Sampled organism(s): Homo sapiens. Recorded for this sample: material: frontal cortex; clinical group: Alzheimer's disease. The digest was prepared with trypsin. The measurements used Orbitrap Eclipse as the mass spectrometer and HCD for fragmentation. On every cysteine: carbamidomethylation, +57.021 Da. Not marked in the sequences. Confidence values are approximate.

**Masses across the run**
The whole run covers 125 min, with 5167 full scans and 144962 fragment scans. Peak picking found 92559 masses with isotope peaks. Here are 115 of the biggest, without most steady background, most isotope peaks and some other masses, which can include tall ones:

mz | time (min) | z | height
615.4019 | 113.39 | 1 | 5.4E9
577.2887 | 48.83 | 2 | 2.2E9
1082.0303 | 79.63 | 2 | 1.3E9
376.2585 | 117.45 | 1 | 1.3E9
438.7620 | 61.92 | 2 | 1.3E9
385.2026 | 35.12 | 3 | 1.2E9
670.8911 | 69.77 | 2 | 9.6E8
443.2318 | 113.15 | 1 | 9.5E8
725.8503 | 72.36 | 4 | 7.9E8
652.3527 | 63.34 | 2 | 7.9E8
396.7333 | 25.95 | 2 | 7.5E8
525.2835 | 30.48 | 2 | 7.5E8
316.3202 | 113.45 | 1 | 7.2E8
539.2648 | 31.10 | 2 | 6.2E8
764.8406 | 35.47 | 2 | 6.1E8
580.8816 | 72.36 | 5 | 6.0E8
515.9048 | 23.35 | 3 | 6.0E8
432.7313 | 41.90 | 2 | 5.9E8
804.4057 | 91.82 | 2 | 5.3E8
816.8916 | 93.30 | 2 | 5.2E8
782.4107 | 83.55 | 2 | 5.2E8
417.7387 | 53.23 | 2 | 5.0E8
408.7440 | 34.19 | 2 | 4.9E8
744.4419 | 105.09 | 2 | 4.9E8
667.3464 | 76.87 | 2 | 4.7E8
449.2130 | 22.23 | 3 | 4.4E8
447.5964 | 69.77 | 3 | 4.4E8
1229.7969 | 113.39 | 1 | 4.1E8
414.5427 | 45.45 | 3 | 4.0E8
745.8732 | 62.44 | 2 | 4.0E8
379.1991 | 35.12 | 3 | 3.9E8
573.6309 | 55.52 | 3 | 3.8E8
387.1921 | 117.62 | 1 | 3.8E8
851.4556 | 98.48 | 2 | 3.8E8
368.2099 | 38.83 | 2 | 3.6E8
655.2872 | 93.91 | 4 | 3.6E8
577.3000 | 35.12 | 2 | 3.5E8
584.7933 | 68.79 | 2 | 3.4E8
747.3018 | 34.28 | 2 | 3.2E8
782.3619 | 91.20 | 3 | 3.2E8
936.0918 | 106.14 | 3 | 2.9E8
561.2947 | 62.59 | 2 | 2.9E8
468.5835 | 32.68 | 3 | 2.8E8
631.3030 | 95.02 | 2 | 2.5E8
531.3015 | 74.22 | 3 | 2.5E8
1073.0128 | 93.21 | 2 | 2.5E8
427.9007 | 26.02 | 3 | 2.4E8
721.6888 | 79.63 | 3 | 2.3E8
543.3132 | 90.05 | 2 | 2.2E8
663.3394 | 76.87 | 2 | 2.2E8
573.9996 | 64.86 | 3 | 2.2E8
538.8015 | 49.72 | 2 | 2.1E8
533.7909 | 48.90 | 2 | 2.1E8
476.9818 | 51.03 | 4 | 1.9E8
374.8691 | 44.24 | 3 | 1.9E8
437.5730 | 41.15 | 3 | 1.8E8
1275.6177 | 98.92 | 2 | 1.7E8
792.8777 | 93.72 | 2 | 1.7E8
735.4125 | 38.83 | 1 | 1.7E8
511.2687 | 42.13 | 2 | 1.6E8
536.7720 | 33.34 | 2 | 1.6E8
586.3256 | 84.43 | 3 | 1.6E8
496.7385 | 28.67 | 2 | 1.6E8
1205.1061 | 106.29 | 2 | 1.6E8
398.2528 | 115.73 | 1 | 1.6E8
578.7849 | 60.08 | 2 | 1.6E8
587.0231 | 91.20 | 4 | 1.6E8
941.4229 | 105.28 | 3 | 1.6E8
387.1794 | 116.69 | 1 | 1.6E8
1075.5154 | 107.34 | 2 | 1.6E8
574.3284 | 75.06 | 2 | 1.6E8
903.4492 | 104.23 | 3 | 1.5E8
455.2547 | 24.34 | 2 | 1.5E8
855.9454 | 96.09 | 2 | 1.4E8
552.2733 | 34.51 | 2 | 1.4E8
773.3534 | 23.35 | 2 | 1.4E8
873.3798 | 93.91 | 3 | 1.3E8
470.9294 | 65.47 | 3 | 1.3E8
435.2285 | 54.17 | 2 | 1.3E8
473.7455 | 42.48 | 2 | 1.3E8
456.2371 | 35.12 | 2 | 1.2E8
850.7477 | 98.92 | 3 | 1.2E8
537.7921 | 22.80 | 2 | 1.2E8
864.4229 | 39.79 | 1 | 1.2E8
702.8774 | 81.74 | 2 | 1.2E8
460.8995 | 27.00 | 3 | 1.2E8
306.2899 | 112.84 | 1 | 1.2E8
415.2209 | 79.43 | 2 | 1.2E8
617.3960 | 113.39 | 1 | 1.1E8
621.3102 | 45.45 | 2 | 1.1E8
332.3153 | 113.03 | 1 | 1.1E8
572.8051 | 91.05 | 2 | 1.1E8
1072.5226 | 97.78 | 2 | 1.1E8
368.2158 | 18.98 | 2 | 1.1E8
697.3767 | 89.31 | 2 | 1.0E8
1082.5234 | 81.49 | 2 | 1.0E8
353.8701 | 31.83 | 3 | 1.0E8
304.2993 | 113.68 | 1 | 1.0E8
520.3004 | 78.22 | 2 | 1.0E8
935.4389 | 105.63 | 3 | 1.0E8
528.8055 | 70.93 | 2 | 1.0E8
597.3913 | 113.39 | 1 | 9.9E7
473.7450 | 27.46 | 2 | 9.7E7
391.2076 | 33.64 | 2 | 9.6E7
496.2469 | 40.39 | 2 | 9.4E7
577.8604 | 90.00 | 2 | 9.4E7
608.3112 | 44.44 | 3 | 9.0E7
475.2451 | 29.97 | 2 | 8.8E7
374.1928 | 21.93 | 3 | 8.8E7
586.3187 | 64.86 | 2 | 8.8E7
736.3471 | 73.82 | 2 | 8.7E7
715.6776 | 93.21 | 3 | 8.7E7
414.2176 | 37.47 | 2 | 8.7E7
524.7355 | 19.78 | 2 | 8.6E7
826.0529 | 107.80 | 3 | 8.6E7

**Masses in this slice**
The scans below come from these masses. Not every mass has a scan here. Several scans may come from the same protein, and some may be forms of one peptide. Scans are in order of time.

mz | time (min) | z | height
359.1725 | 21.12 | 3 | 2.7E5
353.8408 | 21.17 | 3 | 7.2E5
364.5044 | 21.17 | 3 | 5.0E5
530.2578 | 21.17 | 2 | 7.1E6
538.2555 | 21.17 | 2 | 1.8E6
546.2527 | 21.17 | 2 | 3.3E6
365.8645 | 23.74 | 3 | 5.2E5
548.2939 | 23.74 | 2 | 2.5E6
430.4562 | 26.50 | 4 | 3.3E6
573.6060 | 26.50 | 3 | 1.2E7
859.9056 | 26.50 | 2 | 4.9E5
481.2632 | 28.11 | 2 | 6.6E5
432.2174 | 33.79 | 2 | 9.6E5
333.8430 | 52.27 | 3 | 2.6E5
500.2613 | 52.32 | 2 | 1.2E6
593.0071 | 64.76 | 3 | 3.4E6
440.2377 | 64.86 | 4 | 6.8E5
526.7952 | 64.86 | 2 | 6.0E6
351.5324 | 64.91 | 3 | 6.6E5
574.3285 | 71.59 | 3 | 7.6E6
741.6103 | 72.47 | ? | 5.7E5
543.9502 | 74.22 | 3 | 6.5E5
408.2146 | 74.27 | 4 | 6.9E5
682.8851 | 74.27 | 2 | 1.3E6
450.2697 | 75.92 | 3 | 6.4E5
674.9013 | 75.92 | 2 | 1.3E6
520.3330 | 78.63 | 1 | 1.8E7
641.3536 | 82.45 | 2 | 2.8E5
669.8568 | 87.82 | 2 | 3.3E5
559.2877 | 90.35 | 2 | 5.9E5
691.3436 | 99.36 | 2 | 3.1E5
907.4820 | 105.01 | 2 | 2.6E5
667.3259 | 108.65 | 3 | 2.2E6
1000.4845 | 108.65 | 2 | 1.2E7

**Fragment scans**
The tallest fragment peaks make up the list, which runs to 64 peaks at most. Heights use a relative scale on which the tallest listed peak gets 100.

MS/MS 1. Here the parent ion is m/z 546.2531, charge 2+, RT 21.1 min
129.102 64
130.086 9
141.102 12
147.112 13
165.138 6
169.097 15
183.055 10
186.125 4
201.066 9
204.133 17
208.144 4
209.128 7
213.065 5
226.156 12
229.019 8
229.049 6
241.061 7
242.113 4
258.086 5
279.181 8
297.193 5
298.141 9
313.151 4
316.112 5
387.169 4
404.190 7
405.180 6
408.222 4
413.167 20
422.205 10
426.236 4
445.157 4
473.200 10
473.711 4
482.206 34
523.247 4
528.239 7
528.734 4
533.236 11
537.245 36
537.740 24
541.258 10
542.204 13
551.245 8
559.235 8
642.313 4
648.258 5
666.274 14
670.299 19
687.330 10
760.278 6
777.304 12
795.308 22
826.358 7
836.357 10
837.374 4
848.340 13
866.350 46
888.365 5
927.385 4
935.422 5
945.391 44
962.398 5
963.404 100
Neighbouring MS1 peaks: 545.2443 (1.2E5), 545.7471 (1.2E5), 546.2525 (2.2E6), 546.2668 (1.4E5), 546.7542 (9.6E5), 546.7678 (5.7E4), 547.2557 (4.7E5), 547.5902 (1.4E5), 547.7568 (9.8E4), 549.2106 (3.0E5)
Peptide: KPAEDEW[Dioxidation]GK
Assignment confidence: probable
Source protein: Ferritin light chain (FTL, P02792)
Identified fragments:
963.40: y8
129.10: y1-H2O
866.35: y7
945.39: b8
537.25: precursor-H2O²⁺
482.21: y8²⁺
537.74: precursor-NH3²⁺
795.31: y6
413.17: int PAED
670.30: b6
204.13: y2
169.10: int PA
666.27: y5
542.20: int PAEDE
848.34: y7-H2O
147.11: y1
141.10: int PA-CO
777.30: y6-H2O
226.16: b2
533.24: y4-H2O
541.26: b5
473.20: b8²⁺
422.21: y3
298.14: int PAE
130.09: y1-NH3
551.25: y4
279.18: b3-H2O
209.13: b2-NH3
404.19: y3-H2O
760.28: int PAEDEW[Dioxidation]
405.18: y3-NH3
888.37: b7
648.26: y5-H2O
297.19: b3
316.11: int AED
927.39: b8-H2O
426.24: b4
523.25: b5-H2O
208.14: b2-H2O
445.16: int AEDE
186.13: y2-H2O
408.22: b4-H2O

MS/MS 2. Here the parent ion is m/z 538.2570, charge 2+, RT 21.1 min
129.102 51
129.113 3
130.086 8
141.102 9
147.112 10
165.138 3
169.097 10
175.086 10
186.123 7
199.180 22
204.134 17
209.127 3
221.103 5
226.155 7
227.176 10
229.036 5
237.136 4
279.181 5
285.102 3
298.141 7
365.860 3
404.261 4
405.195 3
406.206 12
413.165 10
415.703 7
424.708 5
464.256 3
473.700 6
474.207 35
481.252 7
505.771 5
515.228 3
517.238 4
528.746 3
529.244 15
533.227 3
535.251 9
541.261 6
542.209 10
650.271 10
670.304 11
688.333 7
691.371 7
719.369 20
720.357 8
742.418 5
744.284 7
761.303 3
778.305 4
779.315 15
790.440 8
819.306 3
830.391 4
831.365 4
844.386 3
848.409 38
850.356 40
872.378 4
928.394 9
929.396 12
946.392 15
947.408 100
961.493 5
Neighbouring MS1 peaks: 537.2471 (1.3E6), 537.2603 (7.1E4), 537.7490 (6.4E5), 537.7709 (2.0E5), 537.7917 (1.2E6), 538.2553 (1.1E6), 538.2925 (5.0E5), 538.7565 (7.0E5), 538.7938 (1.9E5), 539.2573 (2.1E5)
Relative to scan 1, this peptide measures about 15.99 Da lighter. The peaks in common include scan 1's b2, b5, b6, y1 and y2. Shifted by that mass: scan 1's b7 to 872.38, b8 to 929.40, y3 to 406.21, y4 to 535.25, y5 to 650.27.
Peptide: KPAEDEW[Oxidation]GK
Assignment confidence: probable
Source protein: Ferritin light chain (FTL, P02792)
Identified fragments:
947.41: y8
129.10: y1-H2O
850.36: y7
474.21: y8²⁺
204.13: y2
529.24: precursor-H2O²⁺
779.32: y6
929.40: b8
406.21: y3
670.30: b6
147.11: y1
650.27: y5
413.17: int PAED
542.21: int PAEDE
169.10: int PA
535.25: y4
141.10: int PA-CO
130.09: y1-NH3
298.14: int PAE
226.16: b2
744.28: int PAEDEW[Oxidation]
186.12: y2-H2O
541.26: b5
279.18: b3-H2O
872.38: b7
517.24: y4-H2O
761.30: y6-H2O
844.39: a7
209.13: b2-NH3

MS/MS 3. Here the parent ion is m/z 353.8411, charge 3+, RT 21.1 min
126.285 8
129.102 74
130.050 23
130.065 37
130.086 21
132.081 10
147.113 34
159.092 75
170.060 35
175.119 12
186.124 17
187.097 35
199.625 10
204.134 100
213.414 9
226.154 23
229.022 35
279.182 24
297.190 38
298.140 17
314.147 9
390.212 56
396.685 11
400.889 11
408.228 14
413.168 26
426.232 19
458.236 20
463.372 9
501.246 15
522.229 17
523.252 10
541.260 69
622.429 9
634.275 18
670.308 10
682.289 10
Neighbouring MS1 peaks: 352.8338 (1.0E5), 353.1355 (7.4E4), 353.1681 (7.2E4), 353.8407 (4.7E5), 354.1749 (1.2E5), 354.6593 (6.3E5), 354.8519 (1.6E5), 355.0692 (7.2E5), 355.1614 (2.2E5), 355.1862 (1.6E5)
Against scan 2, the neutral mass is about 16.00 Da lighter. Shared peaks include that scan's b2, b5, b6, y1 and y2. Shifted by that mass: scan 2's y3 to 390.21, y5 to 634.28.
Peptide: KPAEDEWGK
Assignment confidence: confident
Source protein: Ferritin light chain (FTL, P02792)
Identified fragments:
204.13: y2
159.09: imm W
129.10: y1-H2O
541.26: b5
390.21: y3
297.19: b3
187.10: y3-NH3²⁺
147.11: y1
413.17: int PAED
279.18: b3-H2O
226.15: b2
130.09: y1-NH3
426.23: b4
634.28: y5
186.12: y2-H2O
298.14: int PAE
501.25: y4-H2O
408.23: b4-H2O
670.31: b6
523.25: b5-H2O

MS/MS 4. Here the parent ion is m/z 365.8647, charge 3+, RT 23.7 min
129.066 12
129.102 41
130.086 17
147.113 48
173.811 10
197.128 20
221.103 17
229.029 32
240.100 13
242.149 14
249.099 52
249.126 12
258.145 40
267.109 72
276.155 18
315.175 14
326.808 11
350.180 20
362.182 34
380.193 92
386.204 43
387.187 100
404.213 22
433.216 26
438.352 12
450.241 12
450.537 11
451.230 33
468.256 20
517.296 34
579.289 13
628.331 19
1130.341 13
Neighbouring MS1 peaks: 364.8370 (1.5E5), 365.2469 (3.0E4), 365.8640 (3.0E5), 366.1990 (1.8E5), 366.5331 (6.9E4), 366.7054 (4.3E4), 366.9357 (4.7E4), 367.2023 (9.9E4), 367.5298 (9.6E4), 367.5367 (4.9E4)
Peptide: EHLAQLQEK
Assignment confidence: confident
Source protein: Phytanoyl-CoA hydroxylase-interacting protein (PHYHIP, Q92561)
Identified fragments:
387.19: y3-NH3
380.19: b3
267.11: b2
249.10: b2-H2O
147.11: y1
386.20: y3-H2O
129.10: y1-H2O
258.15: y2-H2O
517.30: y4
362.18: b3-H2O
451.23: b4
433.22: b4-H2O
404.21: y3
628.33: y5-NH3
276.16: y2
130.09: y1-NH3
242.15: int QL
579.29: b5

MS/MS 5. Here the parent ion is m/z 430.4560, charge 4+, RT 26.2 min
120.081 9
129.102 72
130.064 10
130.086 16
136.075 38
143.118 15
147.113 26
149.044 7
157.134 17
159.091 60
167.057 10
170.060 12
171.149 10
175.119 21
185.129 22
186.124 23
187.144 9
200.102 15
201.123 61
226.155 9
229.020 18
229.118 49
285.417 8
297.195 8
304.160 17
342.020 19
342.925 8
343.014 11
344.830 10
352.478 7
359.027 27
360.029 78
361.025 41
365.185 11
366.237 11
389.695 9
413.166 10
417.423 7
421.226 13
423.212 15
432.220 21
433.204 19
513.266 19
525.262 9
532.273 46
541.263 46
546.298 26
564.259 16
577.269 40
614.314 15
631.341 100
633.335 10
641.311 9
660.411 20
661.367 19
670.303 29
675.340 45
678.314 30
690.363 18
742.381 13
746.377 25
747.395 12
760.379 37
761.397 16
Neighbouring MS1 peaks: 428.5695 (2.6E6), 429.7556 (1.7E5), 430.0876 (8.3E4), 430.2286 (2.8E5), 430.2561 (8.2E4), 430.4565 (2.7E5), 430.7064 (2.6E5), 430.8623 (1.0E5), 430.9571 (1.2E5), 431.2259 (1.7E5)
Compared with scan 2, this peptide measures about 643.30 Da heavier. Recurring here: scan 2's b2, b5, b6 and y1.
Peptide: KPAEDEWGKTPDAM[Oxidation]K
Assignment confidence: confident
Source protein: Ferritin light chain (FTL, P02792)
Identified fragments:
129.10: y1-H2O
159.09: imm W
541.26: b5
577.27: y5
678.31: y6
670.30: b6
147.11: y1
432.22: y8²⁺
513.27: a5
130.09: y1-NH3
423.21: y8-H2O²⁺
614.31: y6-CH4SO
365.19: y3
413.17: int PAED
525.26: y9²⁺
226.16: b2
297.20: b3

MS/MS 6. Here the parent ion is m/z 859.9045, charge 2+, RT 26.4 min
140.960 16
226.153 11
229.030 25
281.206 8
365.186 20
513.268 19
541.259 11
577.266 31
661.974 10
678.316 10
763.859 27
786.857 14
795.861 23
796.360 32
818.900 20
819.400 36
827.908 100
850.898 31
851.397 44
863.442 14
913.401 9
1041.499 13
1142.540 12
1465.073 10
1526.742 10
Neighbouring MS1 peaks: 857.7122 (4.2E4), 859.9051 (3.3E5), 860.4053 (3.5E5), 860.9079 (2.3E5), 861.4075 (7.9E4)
The same neutral mass as scan 5, in a different charge state and at about the same time. Shared peaks include scan 5's b2, b5, y3, y5 and y6.
Peptide: KPAEDEWGKTPDAM[Oxidation]K
Assignment confidence: confident
Source protein: Ferritin light chain (FTL, P02792)
Identified fragments:
827.91: precursor-CH4SO²⁺
851.40: precursor-NH3²⁺
796.36: y14²⁺+i
850.90: precursor-H2O²⁺
577.27: y5
763.86: y14-CH4SO²⁺
795.86: y14²⁺
365.19: y3
513.27: a5
786.86: b14²⁺
863.44: y8
1041.50: b9
1142.54: b10
541.26: b5
226.15: b2
678.32: y6
913.40: b8

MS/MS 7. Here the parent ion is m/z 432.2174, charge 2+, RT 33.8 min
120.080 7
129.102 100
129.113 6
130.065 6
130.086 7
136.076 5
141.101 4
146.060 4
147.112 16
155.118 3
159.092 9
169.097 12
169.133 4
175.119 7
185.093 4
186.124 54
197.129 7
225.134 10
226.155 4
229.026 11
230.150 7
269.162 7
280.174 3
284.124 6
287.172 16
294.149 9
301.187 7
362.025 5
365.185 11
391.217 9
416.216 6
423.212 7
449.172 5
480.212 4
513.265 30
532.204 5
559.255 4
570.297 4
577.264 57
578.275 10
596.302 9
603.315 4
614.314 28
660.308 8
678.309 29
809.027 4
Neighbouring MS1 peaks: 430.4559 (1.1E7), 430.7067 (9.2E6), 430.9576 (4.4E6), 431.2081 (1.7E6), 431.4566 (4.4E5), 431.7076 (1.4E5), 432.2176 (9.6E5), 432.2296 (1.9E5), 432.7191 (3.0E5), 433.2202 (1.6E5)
Against scan 6, the neutral mass is about 855.37 Da lighter. Shared peaks include that scan's y3, y5 and y6. Moved by the same mass: scan 6's b9 to 186.12 (b2 here), b10 to 287.17 (b3 here).
Peptide: GKTPDAM[Oxidation]K
Assignment confidence: confident
Source protein: Ferritin light chain (FTL, P02792)
Identified fragments:
129.10: y1-H2O
577.26: y5
186.12: b2
513.27: y5-CH4SO
678.31: y6
614.31: y6-CH4SO
147.11: y1
287.17: b3
169.10: b2-NH3
365.19: y3
294.15: y2
660.31: y6-H2O
230.15: y2-CH4SO
269.16: b3-H2O
423.21: precursor-H2O²⁺
130.09: y1-NH3
301.19: y3-CH4SO
284.12: int PDA
416.22: y4-CH4SO
570.30: b6
480.21: y4
559.26: y5-H2O

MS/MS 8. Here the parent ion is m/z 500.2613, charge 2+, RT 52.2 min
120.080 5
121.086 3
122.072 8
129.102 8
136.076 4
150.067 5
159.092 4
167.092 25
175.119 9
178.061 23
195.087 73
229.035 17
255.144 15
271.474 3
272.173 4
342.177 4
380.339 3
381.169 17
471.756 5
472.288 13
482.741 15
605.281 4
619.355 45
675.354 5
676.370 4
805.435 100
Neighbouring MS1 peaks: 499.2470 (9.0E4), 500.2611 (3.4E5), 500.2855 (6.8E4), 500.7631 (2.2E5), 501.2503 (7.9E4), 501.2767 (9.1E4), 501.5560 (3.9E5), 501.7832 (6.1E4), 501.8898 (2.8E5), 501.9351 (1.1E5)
Peptide: GHWFLSPR
Assignment confidence: confident
Source protein: Phytanoyl-CoA hydroxylase-interacting protein (PHYHIP, Q92561) (or a close relative)
Identified fragments:
805.44: y6
195.09: b2
619.36: y5
167.09: a2
381.17: b3
255.14: y2-NH3
472.29: y4
175.12: y1
471.76: y7²⁺
120.08: imm F
272.17: y2
342.18: y3-NH3
159.09: imm W

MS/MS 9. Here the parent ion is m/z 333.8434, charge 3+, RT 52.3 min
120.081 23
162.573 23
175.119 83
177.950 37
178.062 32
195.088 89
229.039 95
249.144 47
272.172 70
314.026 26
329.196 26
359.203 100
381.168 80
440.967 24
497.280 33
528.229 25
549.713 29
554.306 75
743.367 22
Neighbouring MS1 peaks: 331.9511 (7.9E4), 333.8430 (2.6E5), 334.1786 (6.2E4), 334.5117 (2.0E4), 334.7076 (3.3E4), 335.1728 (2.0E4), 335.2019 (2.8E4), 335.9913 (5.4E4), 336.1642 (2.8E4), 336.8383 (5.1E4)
Same neutral mass as scan 8, in a different charge state and at about the same time. Shared peaks include that scan's b2, b3, y1 and y2.
Peptide: GHWFLSPR
Assignment confidence: confident
Source protein: Phytanoyl-CoA hydroxylase-interacting protein (PHYHIP, Q92561) (or a close relative)
Identified fragments:
359.20: y3
195.09: b2
175.12: y1
381.17: b3
272.17: y2
120.08: imm F

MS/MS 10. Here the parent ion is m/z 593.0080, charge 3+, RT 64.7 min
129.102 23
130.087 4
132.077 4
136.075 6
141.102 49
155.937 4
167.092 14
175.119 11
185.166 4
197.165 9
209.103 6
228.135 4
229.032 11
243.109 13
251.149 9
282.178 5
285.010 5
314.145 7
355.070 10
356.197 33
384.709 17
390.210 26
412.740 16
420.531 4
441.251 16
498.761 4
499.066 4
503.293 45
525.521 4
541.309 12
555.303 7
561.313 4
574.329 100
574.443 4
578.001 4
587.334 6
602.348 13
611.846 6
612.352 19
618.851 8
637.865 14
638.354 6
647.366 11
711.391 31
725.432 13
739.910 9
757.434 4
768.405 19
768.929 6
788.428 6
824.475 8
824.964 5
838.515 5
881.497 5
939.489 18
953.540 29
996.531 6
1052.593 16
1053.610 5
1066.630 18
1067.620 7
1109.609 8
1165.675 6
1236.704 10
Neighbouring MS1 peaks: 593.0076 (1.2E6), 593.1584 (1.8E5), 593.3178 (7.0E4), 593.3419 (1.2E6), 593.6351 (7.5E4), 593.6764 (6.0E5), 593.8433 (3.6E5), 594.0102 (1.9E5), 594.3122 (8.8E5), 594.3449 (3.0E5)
Peptide: not identified

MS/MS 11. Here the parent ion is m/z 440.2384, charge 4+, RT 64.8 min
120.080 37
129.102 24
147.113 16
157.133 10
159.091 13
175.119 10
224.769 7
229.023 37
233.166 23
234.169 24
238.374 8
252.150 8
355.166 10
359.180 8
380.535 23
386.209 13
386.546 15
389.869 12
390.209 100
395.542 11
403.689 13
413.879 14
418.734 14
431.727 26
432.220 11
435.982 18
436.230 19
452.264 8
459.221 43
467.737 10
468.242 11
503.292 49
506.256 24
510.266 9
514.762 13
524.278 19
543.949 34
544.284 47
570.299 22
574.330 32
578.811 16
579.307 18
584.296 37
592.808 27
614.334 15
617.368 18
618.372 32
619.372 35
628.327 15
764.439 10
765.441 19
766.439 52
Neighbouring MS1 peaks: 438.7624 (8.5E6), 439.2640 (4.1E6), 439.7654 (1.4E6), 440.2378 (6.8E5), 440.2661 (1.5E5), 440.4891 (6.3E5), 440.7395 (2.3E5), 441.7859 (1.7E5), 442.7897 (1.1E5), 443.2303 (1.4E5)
Peptide: KLNQALLDLHALGSAR with a calcium ion in place of two protons (+37.947 Da); the site is not settled
Assignment confidence: probable
Source protein: Ferritin light chain (FTL, P02792)
Identified fragments:
390.21: y4
503.29: y5
544.28: y15³⁺+i
459.22: b8-NH3²⁺
584.30: b10-NH3²⁺
543.95: y15³⁺
574.33: y6
592.81: b10²⁺
506.26: y14³⁺
524.28: b9²⁺
436.23: precursor-NH3⁴⁺+i
435.98: precursor-NH3⁴⁺
628.33: b11²⁺
395.54: b10³⁺
468.24: y13³⁺
467.74: b8²⁺
175.12: y1
252.15: y5²⁺

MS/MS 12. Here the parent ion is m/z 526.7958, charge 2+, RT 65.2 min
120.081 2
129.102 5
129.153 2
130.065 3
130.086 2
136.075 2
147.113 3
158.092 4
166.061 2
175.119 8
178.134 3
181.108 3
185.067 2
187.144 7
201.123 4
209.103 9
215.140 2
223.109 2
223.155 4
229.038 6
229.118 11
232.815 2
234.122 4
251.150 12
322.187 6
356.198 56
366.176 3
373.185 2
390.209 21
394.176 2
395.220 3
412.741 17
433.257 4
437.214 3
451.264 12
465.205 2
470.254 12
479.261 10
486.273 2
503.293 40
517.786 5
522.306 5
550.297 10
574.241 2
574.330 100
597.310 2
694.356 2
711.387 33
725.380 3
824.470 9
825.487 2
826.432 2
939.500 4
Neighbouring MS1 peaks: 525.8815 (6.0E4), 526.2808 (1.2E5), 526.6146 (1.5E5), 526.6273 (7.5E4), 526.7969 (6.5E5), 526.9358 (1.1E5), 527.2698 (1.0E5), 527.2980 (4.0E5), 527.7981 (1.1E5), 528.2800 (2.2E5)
Relative to scan 11, this peptide measures about 705.35 Da lighter. The two peak together, so the shorter may have broken off the longer in the ion source. Recurring here: that scan's y1, y4, y5 and y6.
Peptide: LDLHALGSAR
Assignment confidence: confident
Source protein: Ferritin light chain (FTL, P02792)
Identified fragments:
574.33: y6
356.20: y7²⁺
503.29: y5
711.39: y7
390.21: y4
412.74: y8²⁺
451.26: a4
251.15: int LH
470.25: y9²⁺
229.12: b2
550.30: b5
479.26: b4
209.10: int HA
824.47: y8
175.12: y1
322.19: int LHA
517.79: precursor-H2O²⁺
522.31: a5
939.50: y9
201.12: a2
223.16: int LH-CO
158.09: y1-NH3
366.18: int DLH
395.22: b8-H2O²⁺
181.11: int HA-CO
437.21: int DLHA
373.19: y4-NH3
694.36: y7-NH3

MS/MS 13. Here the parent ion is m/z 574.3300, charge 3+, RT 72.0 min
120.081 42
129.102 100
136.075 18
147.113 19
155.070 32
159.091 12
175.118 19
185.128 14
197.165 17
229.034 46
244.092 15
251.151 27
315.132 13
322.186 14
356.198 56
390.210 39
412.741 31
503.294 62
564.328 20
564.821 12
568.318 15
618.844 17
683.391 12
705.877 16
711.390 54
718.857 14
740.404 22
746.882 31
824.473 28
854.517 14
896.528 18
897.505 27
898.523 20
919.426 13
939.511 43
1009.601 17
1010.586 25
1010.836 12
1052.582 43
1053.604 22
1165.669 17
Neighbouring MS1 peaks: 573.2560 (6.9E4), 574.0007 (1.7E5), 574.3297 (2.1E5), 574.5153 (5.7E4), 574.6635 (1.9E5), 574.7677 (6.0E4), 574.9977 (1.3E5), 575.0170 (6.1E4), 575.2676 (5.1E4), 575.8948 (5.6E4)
Compared with scan 11, this peptide measures about 36.96 Da lighter. Recurring here: that scan's y1, y4 and y5.
Peptide: KLN[Deamidated]QALLDLHALGSAR
Assignment confidence: possible
Could also be: KLNQ[Deamidated]ALLDLHALGSAR - unlikely
These differ only in where the modification sits.
Source protein: Ferritin light chain (FTL, P02792)
Identified fragments, assuming the first:
503.29: y5
356.20: y7²⁺
711.39: y7
939.51: y9
1052.58: y10
390.21: y4
412.74: y8²⁺
824.47: y8
897.51: b8
251.15: int LH
1010.59: b9
740.40: y14²⁺
175.12: y1
1165.67: y11
568.32: precursor-H2O³⁺
244.09: int N[Deamidated]Q
322.19: int LHA
185.13: int AL
315.13: int N[Deamidated]QA

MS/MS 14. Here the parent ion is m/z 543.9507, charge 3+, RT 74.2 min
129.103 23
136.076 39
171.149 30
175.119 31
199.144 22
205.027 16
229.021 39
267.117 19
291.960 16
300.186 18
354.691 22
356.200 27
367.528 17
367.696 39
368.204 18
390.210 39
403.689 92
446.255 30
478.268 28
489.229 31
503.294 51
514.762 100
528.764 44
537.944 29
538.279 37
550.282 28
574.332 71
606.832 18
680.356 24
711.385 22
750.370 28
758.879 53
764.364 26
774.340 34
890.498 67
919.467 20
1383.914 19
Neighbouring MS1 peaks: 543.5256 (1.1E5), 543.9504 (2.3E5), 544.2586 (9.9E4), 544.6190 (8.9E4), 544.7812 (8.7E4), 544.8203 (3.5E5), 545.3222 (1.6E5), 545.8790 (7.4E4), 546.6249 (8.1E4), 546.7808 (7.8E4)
Against scan 11, the neutral mass is about 128.09 Da lighter. Recurring here: that scan's y1, y4, y5 and y6. Shifted by that mass, divided by the ion's charge: scan 11's b10²⁺ to 528.76 (b9²⁺ here).
Peptide: LNQALLDLHALGSAR with a calcium ion in place of two protons (+37.947 Da) (unlocalised)
Assignment confidence: probable
Source protein: Ferritin light chain (FTL, P02792)
Identified fragments:
574.33: y6
758.88: y14²⁺
503.29: y5
528.76: b9²⁺
390.21: y4
538.28: precursor-NH3³⁺
489.23: y9²⁺
175.12: y1
537.94: precursor-H2O³⁺
750.37: y14-NH3²⁺
356.20: b3
711.39: y7
919.47: b8

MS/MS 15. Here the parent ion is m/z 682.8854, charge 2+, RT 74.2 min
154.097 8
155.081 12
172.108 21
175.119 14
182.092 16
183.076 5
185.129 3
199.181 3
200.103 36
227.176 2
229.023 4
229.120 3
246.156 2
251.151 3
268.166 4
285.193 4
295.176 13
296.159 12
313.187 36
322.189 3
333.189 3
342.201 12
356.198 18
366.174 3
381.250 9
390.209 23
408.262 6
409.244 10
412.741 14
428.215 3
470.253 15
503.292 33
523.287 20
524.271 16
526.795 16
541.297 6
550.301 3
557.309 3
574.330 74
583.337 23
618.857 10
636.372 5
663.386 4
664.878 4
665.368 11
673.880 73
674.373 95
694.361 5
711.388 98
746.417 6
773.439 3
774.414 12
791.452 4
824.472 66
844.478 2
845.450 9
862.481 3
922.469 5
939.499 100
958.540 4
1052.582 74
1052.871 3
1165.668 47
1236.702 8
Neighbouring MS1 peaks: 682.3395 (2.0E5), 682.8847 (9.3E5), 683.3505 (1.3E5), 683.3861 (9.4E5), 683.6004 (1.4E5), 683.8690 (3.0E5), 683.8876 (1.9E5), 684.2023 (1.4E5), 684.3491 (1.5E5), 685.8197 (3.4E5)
Relative to scan 12, this peptide measures about 312.18 Da heavier. Recurring here: scan 12's y5, y6, y7, y7²⁺, y8, y8²⁺, y9 and y9²⁺. Moved by the same mass: that scan's b2 to 541.30 (b5 here), b5 to 862.48 (b8 here).
Peptide: QALLDLHALGSAR
Assignment confidence: confident
Source protein: Ferritin light chain (FTL, P02792)
Identified fragments:
939.50: y9
711.39: y7
674.37: precursor-NH3²⁺
1052.58: y10
574.33: y6
673.88: precursor-H2O²⁺
824.47: y8
1165.67: y11
313.19: b3
200.10: b2
503.29: y5
390.21: y4
583.34: y11²⁺
172.11: a2
523.29: b5-H2O
356.20: y7²⁺
182.09: b2-H2O
526.80: y10²⁺
524.27: b5-NH3
470.25: y9²⁺
412.74: y8²⁺
175.12: y1
295.18: b3-H2O
342.20: int LLD
296.16: b3-NH3
774.41: b7-NH3
618.86: y12²⁺
409.24: b4-NH3
845.45: b8-NH3
1236.70: y12
408.26: b4-H2O
541.30: b5
922.47: y9-NH3
636.37: b6-H2O
694.36: y7-NH3
183.08: b2-NH3
958.54: b9-NH3
285.19: a3
251.15: int LH
333.19: y3
322.19: int LHA
862.48: b8
185.13: int AL
557.31: y6-NH3
199.18: int LL-CO
366.17: int DLH
229.12: int LD
227.18: int LL
246.16: y2

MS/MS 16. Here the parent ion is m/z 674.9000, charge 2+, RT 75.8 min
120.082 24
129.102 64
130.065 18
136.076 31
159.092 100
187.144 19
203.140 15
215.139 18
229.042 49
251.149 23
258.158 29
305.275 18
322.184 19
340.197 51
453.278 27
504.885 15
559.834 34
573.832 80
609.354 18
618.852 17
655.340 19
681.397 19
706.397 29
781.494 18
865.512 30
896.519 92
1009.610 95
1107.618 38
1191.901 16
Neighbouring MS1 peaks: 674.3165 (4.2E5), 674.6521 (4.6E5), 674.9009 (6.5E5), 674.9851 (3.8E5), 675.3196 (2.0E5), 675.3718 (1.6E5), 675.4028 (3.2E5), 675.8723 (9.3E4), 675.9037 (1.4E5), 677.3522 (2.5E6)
Peptide: KLNQALLDLHAL
Assignment confidence: confident
Source protein: Ferritin light chain (FTL, P02792)
Identified fragments:
1009.61: b9
896.52: b8
573.83: b10²⁺
340.20: y3
1107.62: y10
865.51: y8
453.28: y4
251.15: int LH
681.40: y6
609.35: b11²⁺
781.49: b7
203.14: y2

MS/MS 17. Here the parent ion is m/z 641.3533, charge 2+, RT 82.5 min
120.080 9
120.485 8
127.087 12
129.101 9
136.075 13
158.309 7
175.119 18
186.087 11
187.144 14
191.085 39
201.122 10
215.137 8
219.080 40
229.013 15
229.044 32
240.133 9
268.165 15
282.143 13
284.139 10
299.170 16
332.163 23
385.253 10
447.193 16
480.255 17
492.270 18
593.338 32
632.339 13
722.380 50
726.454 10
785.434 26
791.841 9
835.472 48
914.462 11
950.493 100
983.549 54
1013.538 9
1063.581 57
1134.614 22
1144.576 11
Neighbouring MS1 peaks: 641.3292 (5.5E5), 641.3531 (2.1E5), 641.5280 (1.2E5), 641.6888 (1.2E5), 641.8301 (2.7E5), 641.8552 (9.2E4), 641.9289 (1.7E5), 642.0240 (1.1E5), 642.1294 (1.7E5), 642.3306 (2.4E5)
Peptide: QGLPCLEVPLR
Assignment confidence: confident
Source protein: BAI1-associated protein 3 (BAIAP3, O94812)
Identified fragments:
983.55: y8
492.27: y8²⁺
175.12: y1
299.17: b3
632.34: precursor-H2O²⁺
282.14: b3-NH3
186.09: b2
726.45: y6
385.25: y3
Probably mixed in: M[Oxidation]ALDIEIAAYR (2+, m/z 641.33): b2 219.08, b3 332.16, b4 447.19, y4 480.26, y5 593.34, y6 722.38, y7 835.47, y8 950.49, y9 1063.58, y10 1134.61

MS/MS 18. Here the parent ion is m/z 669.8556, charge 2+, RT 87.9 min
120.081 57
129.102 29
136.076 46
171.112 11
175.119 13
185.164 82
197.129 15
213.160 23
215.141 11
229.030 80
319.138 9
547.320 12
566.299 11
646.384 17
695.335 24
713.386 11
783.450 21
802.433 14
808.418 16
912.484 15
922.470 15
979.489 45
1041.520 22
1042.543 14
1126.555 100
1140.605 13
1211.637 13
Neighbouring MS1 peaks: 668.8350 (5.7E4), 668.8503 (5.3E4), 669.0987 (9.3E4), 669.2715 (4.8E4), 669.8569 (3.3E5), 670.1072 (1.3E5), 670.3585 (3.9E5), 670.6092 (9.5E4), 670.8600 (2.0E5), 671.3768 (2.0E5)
Peptide: VIFGNIEDIYR
Assignment confidence: confident
Source protein: Rho guanine nucleotide exchange factor 9 (ARHGEF9, O43307)
Identified fragments:
1126.56: y9
185.16: a2
120.08: imm F
136.08: imm Y
979.49: y8
695.34: y5
213.16: b2
808.42: y6
922.47: y7
175.12: y1
566.30: y4
319.14: int FGN

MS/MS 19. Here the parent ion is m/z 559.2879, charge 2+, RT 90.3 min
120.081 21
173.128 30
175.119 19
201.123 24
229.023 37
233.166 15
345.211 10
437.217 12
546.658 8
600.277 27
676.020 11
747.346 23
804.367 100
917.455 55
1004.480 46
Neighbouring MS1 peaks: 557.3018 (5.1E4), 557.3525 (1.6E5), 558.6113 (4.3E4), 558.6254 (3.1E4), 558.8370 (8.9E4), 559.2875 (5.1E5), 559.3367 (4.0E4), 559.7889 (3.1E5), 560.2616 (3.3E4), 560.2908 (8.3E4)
Peptide: LSLGFYFDR
Assignment confidence: confident
Source protein: Ferritin light chain (FTL, P02792)
Identified fragments:
804.37: y6
917.46: y7
1004.48: y8
173.13: a2
600.28: y4
201.12: b2
747.35: y5
120.08: imm F
175.12: y1
437.22: y3

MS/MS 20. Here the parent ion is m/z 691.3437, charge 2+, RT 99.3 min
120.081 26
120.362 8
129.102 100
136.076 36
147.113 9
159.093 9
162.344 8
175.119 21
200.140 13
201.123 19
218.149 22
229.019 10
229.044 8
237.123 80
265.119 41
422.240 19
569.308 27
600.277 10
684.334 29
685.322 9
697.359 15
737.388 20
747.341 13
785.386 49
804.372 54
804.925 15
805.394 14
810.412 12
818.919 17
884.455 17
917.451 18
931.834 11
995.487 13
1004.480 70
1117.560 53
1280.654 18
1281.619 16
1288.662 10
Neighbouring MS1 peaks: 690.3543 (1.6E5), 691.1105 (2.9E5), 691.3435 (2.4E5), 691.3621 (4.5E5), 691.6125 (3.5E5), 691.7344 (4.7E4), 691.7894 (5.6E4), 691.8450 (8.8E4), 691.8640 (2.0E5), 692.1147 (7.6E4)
Compared with scan 19, this peptide measures about 264.11 Da heavier. Shared peaks include that scan's y1, y4, y5, y6, y7 and y8.
Peptide: TYLSLGFYFDR
Assignment confidence: confident
Source protein: Ferritin light chain (FTL, P02792)
Identified fragments:
237.12: a2
1004.48: y8
804.37: y6
1117.56: y9
265.12: b2
136.08: imm Y
120.08: imm F
175.12: y1
201.12: int LS
917.45: y7
1280.65: y10
747.34: y5
600.28: y4

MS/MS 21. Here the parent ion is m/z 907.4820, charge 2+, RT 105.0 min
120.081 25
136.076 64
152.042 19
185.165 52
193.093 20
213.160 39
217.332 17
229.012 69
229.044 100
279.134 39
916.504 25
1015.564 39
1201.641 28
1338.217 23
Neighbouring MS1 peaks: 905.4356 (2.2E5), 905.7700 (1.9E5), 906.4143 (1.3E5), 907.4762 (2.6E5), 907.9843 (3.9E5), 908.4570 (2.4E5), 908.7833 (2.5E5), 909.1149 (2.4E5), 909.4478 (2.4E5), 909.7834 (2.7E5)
Peptide: LVAEEAWVLTEELSPK
Assignment confidence: probable
Source protein: BAI1-associated protein 3 (BAIAP3, O94812)
Identified fragments:
185.17: a2
1015.56: y9
213.16: b2
1201.64: y10
916.50: y8

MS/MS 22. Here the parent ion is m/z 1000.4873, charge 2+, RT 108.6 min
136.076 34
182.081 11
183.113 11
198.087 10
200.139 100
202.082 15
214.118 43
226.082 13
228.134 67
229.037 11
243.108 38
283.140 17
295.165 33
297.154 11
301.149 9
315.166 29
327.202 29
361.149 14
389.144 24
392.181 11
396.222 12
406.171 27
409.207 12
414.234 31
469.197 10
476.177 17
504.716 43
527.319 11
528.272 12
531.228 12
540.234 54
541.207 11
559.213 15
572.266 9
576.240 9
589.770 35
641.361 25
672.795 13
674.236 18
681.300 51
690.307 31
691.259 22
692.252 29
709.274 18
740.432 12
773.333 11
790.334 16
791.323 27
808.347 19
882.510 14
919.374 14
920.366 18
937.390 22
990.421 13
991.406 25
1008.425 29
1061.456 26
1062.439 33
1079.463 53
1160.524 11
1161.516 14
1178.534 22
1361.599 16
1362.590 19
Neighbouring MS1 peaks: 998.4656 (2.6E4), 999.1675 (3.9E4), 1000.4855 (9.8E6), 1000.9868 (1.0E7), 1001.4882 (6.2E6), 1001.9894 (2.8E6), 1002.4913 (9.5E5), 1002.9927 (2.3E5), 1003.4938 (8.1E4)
Peptide: QNYSTDVEAAVNSLVNLY
Assignment confidence: confident
Source protein: Ferritin light chain (FTL, P02792)
Identified fragments:
200.14: int NL-CO
228.13: int NL
1079.46: b10
214.12: int VN
243.11: b2
136.08: imm Y
1062.44: b10-NH3
295.17: y2
414.23: int VNSL
315.17: int NSL
327.20: int LVN
692.25: b6-NH3
1008.43: b9
791.32: b7-NH3
406.17: b3
1061.46: b10-H2O
991.41: b9-NH3
389.14: b3-NH3
1178.53: b11
937.39: b8
808.35: b7
1362.59: b13-NH3
709.27: b6
920.37: b8-NH3
476.18: b4-NH3
283.14: int VNS-H2O
1361.60: b13-H2O
790.33: b7-H2O
202.08: int NS
919.37: b8-H2O
990.42: b9-H2O
226.08: b2-NH3
409.21: y3
297.15: int NSL-H2O
182.08: y1
1160.52: b11-H2O
392.18: y3-NH3
576.24: b5-H2O
301.15: int VNS

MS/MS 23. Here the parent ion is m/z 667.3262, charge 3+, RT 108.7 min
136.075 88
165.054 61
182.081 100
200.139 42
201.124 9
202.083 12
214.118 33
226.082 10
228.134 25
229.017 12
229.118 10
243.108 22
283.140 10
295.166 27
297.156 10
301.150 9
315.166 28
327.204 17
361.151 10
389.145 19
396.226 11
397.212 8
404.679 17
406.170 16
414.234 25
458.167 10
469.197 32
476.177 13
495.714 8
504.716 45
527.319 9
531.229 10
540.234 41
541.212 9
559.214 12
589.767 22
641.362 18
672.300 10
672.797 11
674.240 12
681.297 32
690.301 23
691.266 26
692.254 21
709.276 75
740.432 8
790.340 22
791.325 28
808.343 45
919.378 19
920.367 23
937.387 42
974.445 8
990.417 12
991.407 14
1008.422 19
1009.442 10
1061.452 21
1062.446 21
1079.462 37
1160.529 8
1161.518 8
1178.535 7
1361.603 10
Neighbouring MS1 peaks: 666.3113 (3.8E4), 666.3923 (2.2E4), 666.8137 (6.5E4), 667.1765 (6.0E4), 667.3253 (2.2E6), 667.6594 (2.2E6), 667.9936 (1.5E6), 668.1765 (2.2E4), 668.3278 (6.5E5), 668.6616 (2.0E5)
Same neutral mass as scan 22, at another charge and at about the same time. Recurring here: scan 22's b6, b7, b8, b9, b10, b11, y1 and y2.
Peptide: QNYSTDVEAAVNSLVNLY
Assignment confidence: confident
Source protein: Ferritin light chain (FTL, P02792)
Identified fragments:
182.08: y1
136.08: imm Y
709.28: b6
808.34: b7
200.14: int NL-CO
937.39: b8
1079.46: b10
214.12: int VN
791.33: b7-NH3
315.17: int NSL
295.17: y2
691.27: b6-H2O
414.23: int VNSL
228.13: int NL
920.37: b8-NH3
243.11: b2
790.34: b7-H2O
1062.45: b10-NH3
1061.45: b10-H2O
692.25: b6-NH3
1008.42: b9
919.38: b8-H2O
389.15: b3-NH3
327.20: int LVN
406.17: b3
991.41: b9-NH3
476.18: b4-NH3
990.42: b9-H2O
202.08: int NS
1361.60: b13-H2O
283.14: int VNS-H2O
297.16: int NSL-H2O
226.08: b2-NH3
229.12: int VE
201.12: int SL
301.15: int VNS
1160.53: b11-H2O
1178.54: b11

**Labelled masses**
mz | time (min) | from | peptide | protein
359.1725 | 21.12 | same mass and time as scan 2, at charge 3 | KPAEDEW[Oxidation]GK | FTL
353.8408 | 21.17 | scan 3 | KPAEDEWGK | FTL
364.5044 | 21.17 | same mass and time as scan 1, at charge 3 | KPAEDEW[Dioxidation]GK | FTL
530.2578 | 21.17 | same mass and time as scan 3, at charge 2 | KPAEDEWGK | FTL
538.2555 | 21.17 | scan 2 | KPAEDEW[Oxidation]GK | FTL
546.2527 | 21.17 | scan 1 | KPAEDEW[Dioxidation]GK | FTL
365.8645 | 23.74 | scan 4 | EHLAQLQEK | PHYHIP
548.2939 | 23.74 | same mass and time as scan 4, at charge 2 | EHLAQLQEK | PHYHIP
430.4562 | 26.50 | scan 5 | KPAEDEWGKTPDAM[Oxidation]K | FTL
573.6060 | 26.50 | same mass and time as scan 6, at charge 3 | KPAEDEWGKTPDAM[Oxidation]K | FTL
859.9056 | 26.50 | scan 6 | KPAEDEWGKTPDAM[Oxidation]K | FTL
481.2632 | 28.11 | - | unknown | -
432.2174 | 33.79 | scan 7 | GKTPDAM[Oxidation]K | FTL
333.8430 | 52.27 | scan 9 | GHWFLSPR | PHYHIP (or a close relative)
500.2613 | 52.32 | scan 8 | GHWFLSPR | PHYHIP (or a close relative)
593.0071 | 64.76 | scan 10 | unknown | -
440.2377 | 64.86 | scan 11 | KLNQALLDLHALGSAR with a calcium ion in place of two protons (+37.947 Da) (unlocalised) | FTL
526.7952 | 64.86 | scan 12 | LDLHALGSAR | FTL
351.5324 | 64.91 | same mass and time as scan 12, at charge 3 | LDLHALGSAR | FTL
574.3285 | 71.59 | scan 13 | KLN[Deamidated]QALLDLHALGSAR (site uncertain) | FTL
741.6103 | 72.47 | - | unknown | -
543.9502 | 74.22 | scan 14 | LNQALLDLHALGSAR plus a calcium ion in place of two protons (+37.947 Da), site not determined | FTL
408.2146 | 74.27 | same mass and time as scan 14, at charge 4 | LNQALLDLHALGSAR and a calcium ion in place of two protons (+37.947 Da), position not fixed by the fragments | FTL
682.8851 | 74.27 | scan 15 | QALLDLHALGSAR | FTL
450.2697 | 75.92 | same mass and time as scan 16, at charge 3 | KLNQALLDLHAL | FTL
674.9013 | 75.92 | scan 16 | KLNQALLDLHAL | FTL
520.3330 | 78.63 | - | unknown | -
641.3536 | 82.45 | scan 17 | QGLPCLEVPLR | BAIAP3
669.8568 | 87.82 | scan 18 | VIFGNIEDIYR | ARHGEF9
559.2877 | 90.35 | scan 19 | LSLGFYFDR | FTL
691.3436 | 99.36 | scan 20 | TYLSLGFYFDR | FTL
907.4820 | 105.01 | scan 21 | LVAEEAWVLTEELSPK | BAIAP3
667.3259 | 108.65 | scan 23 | QNYSTDVEAAVNSLVNLY | FTL
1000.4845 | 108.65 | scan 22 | QNYSTDVEAAVNSLVNLY | FTL

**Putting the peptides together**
- Scans 1, 2, 3, 5, 6, 7, 11, 12, 13, 14, 15, 16, 19, 20, 22 and 23: 11 peptides of Ferritin light chain (FTL, P02792). These scans cover residues 7-24, 30-40, 84-98 and 106-121 of its 175 residues.
- Scans 4, 8 and 9: 2 peptides of Phytanoyl-CoA hydroxylase-interacting protein (PHYHIP, Q92561). These scans cover residues 74-81 and 118-126 of its 330 residues. 1 of the peptides could also come from a close relative.
- Scans 17 and 21: 2 peptides of BAI1-associated protein 3 (BAIAP3, O94812). These scans cover residues 102-112 and 638-653 of its 1187 residues.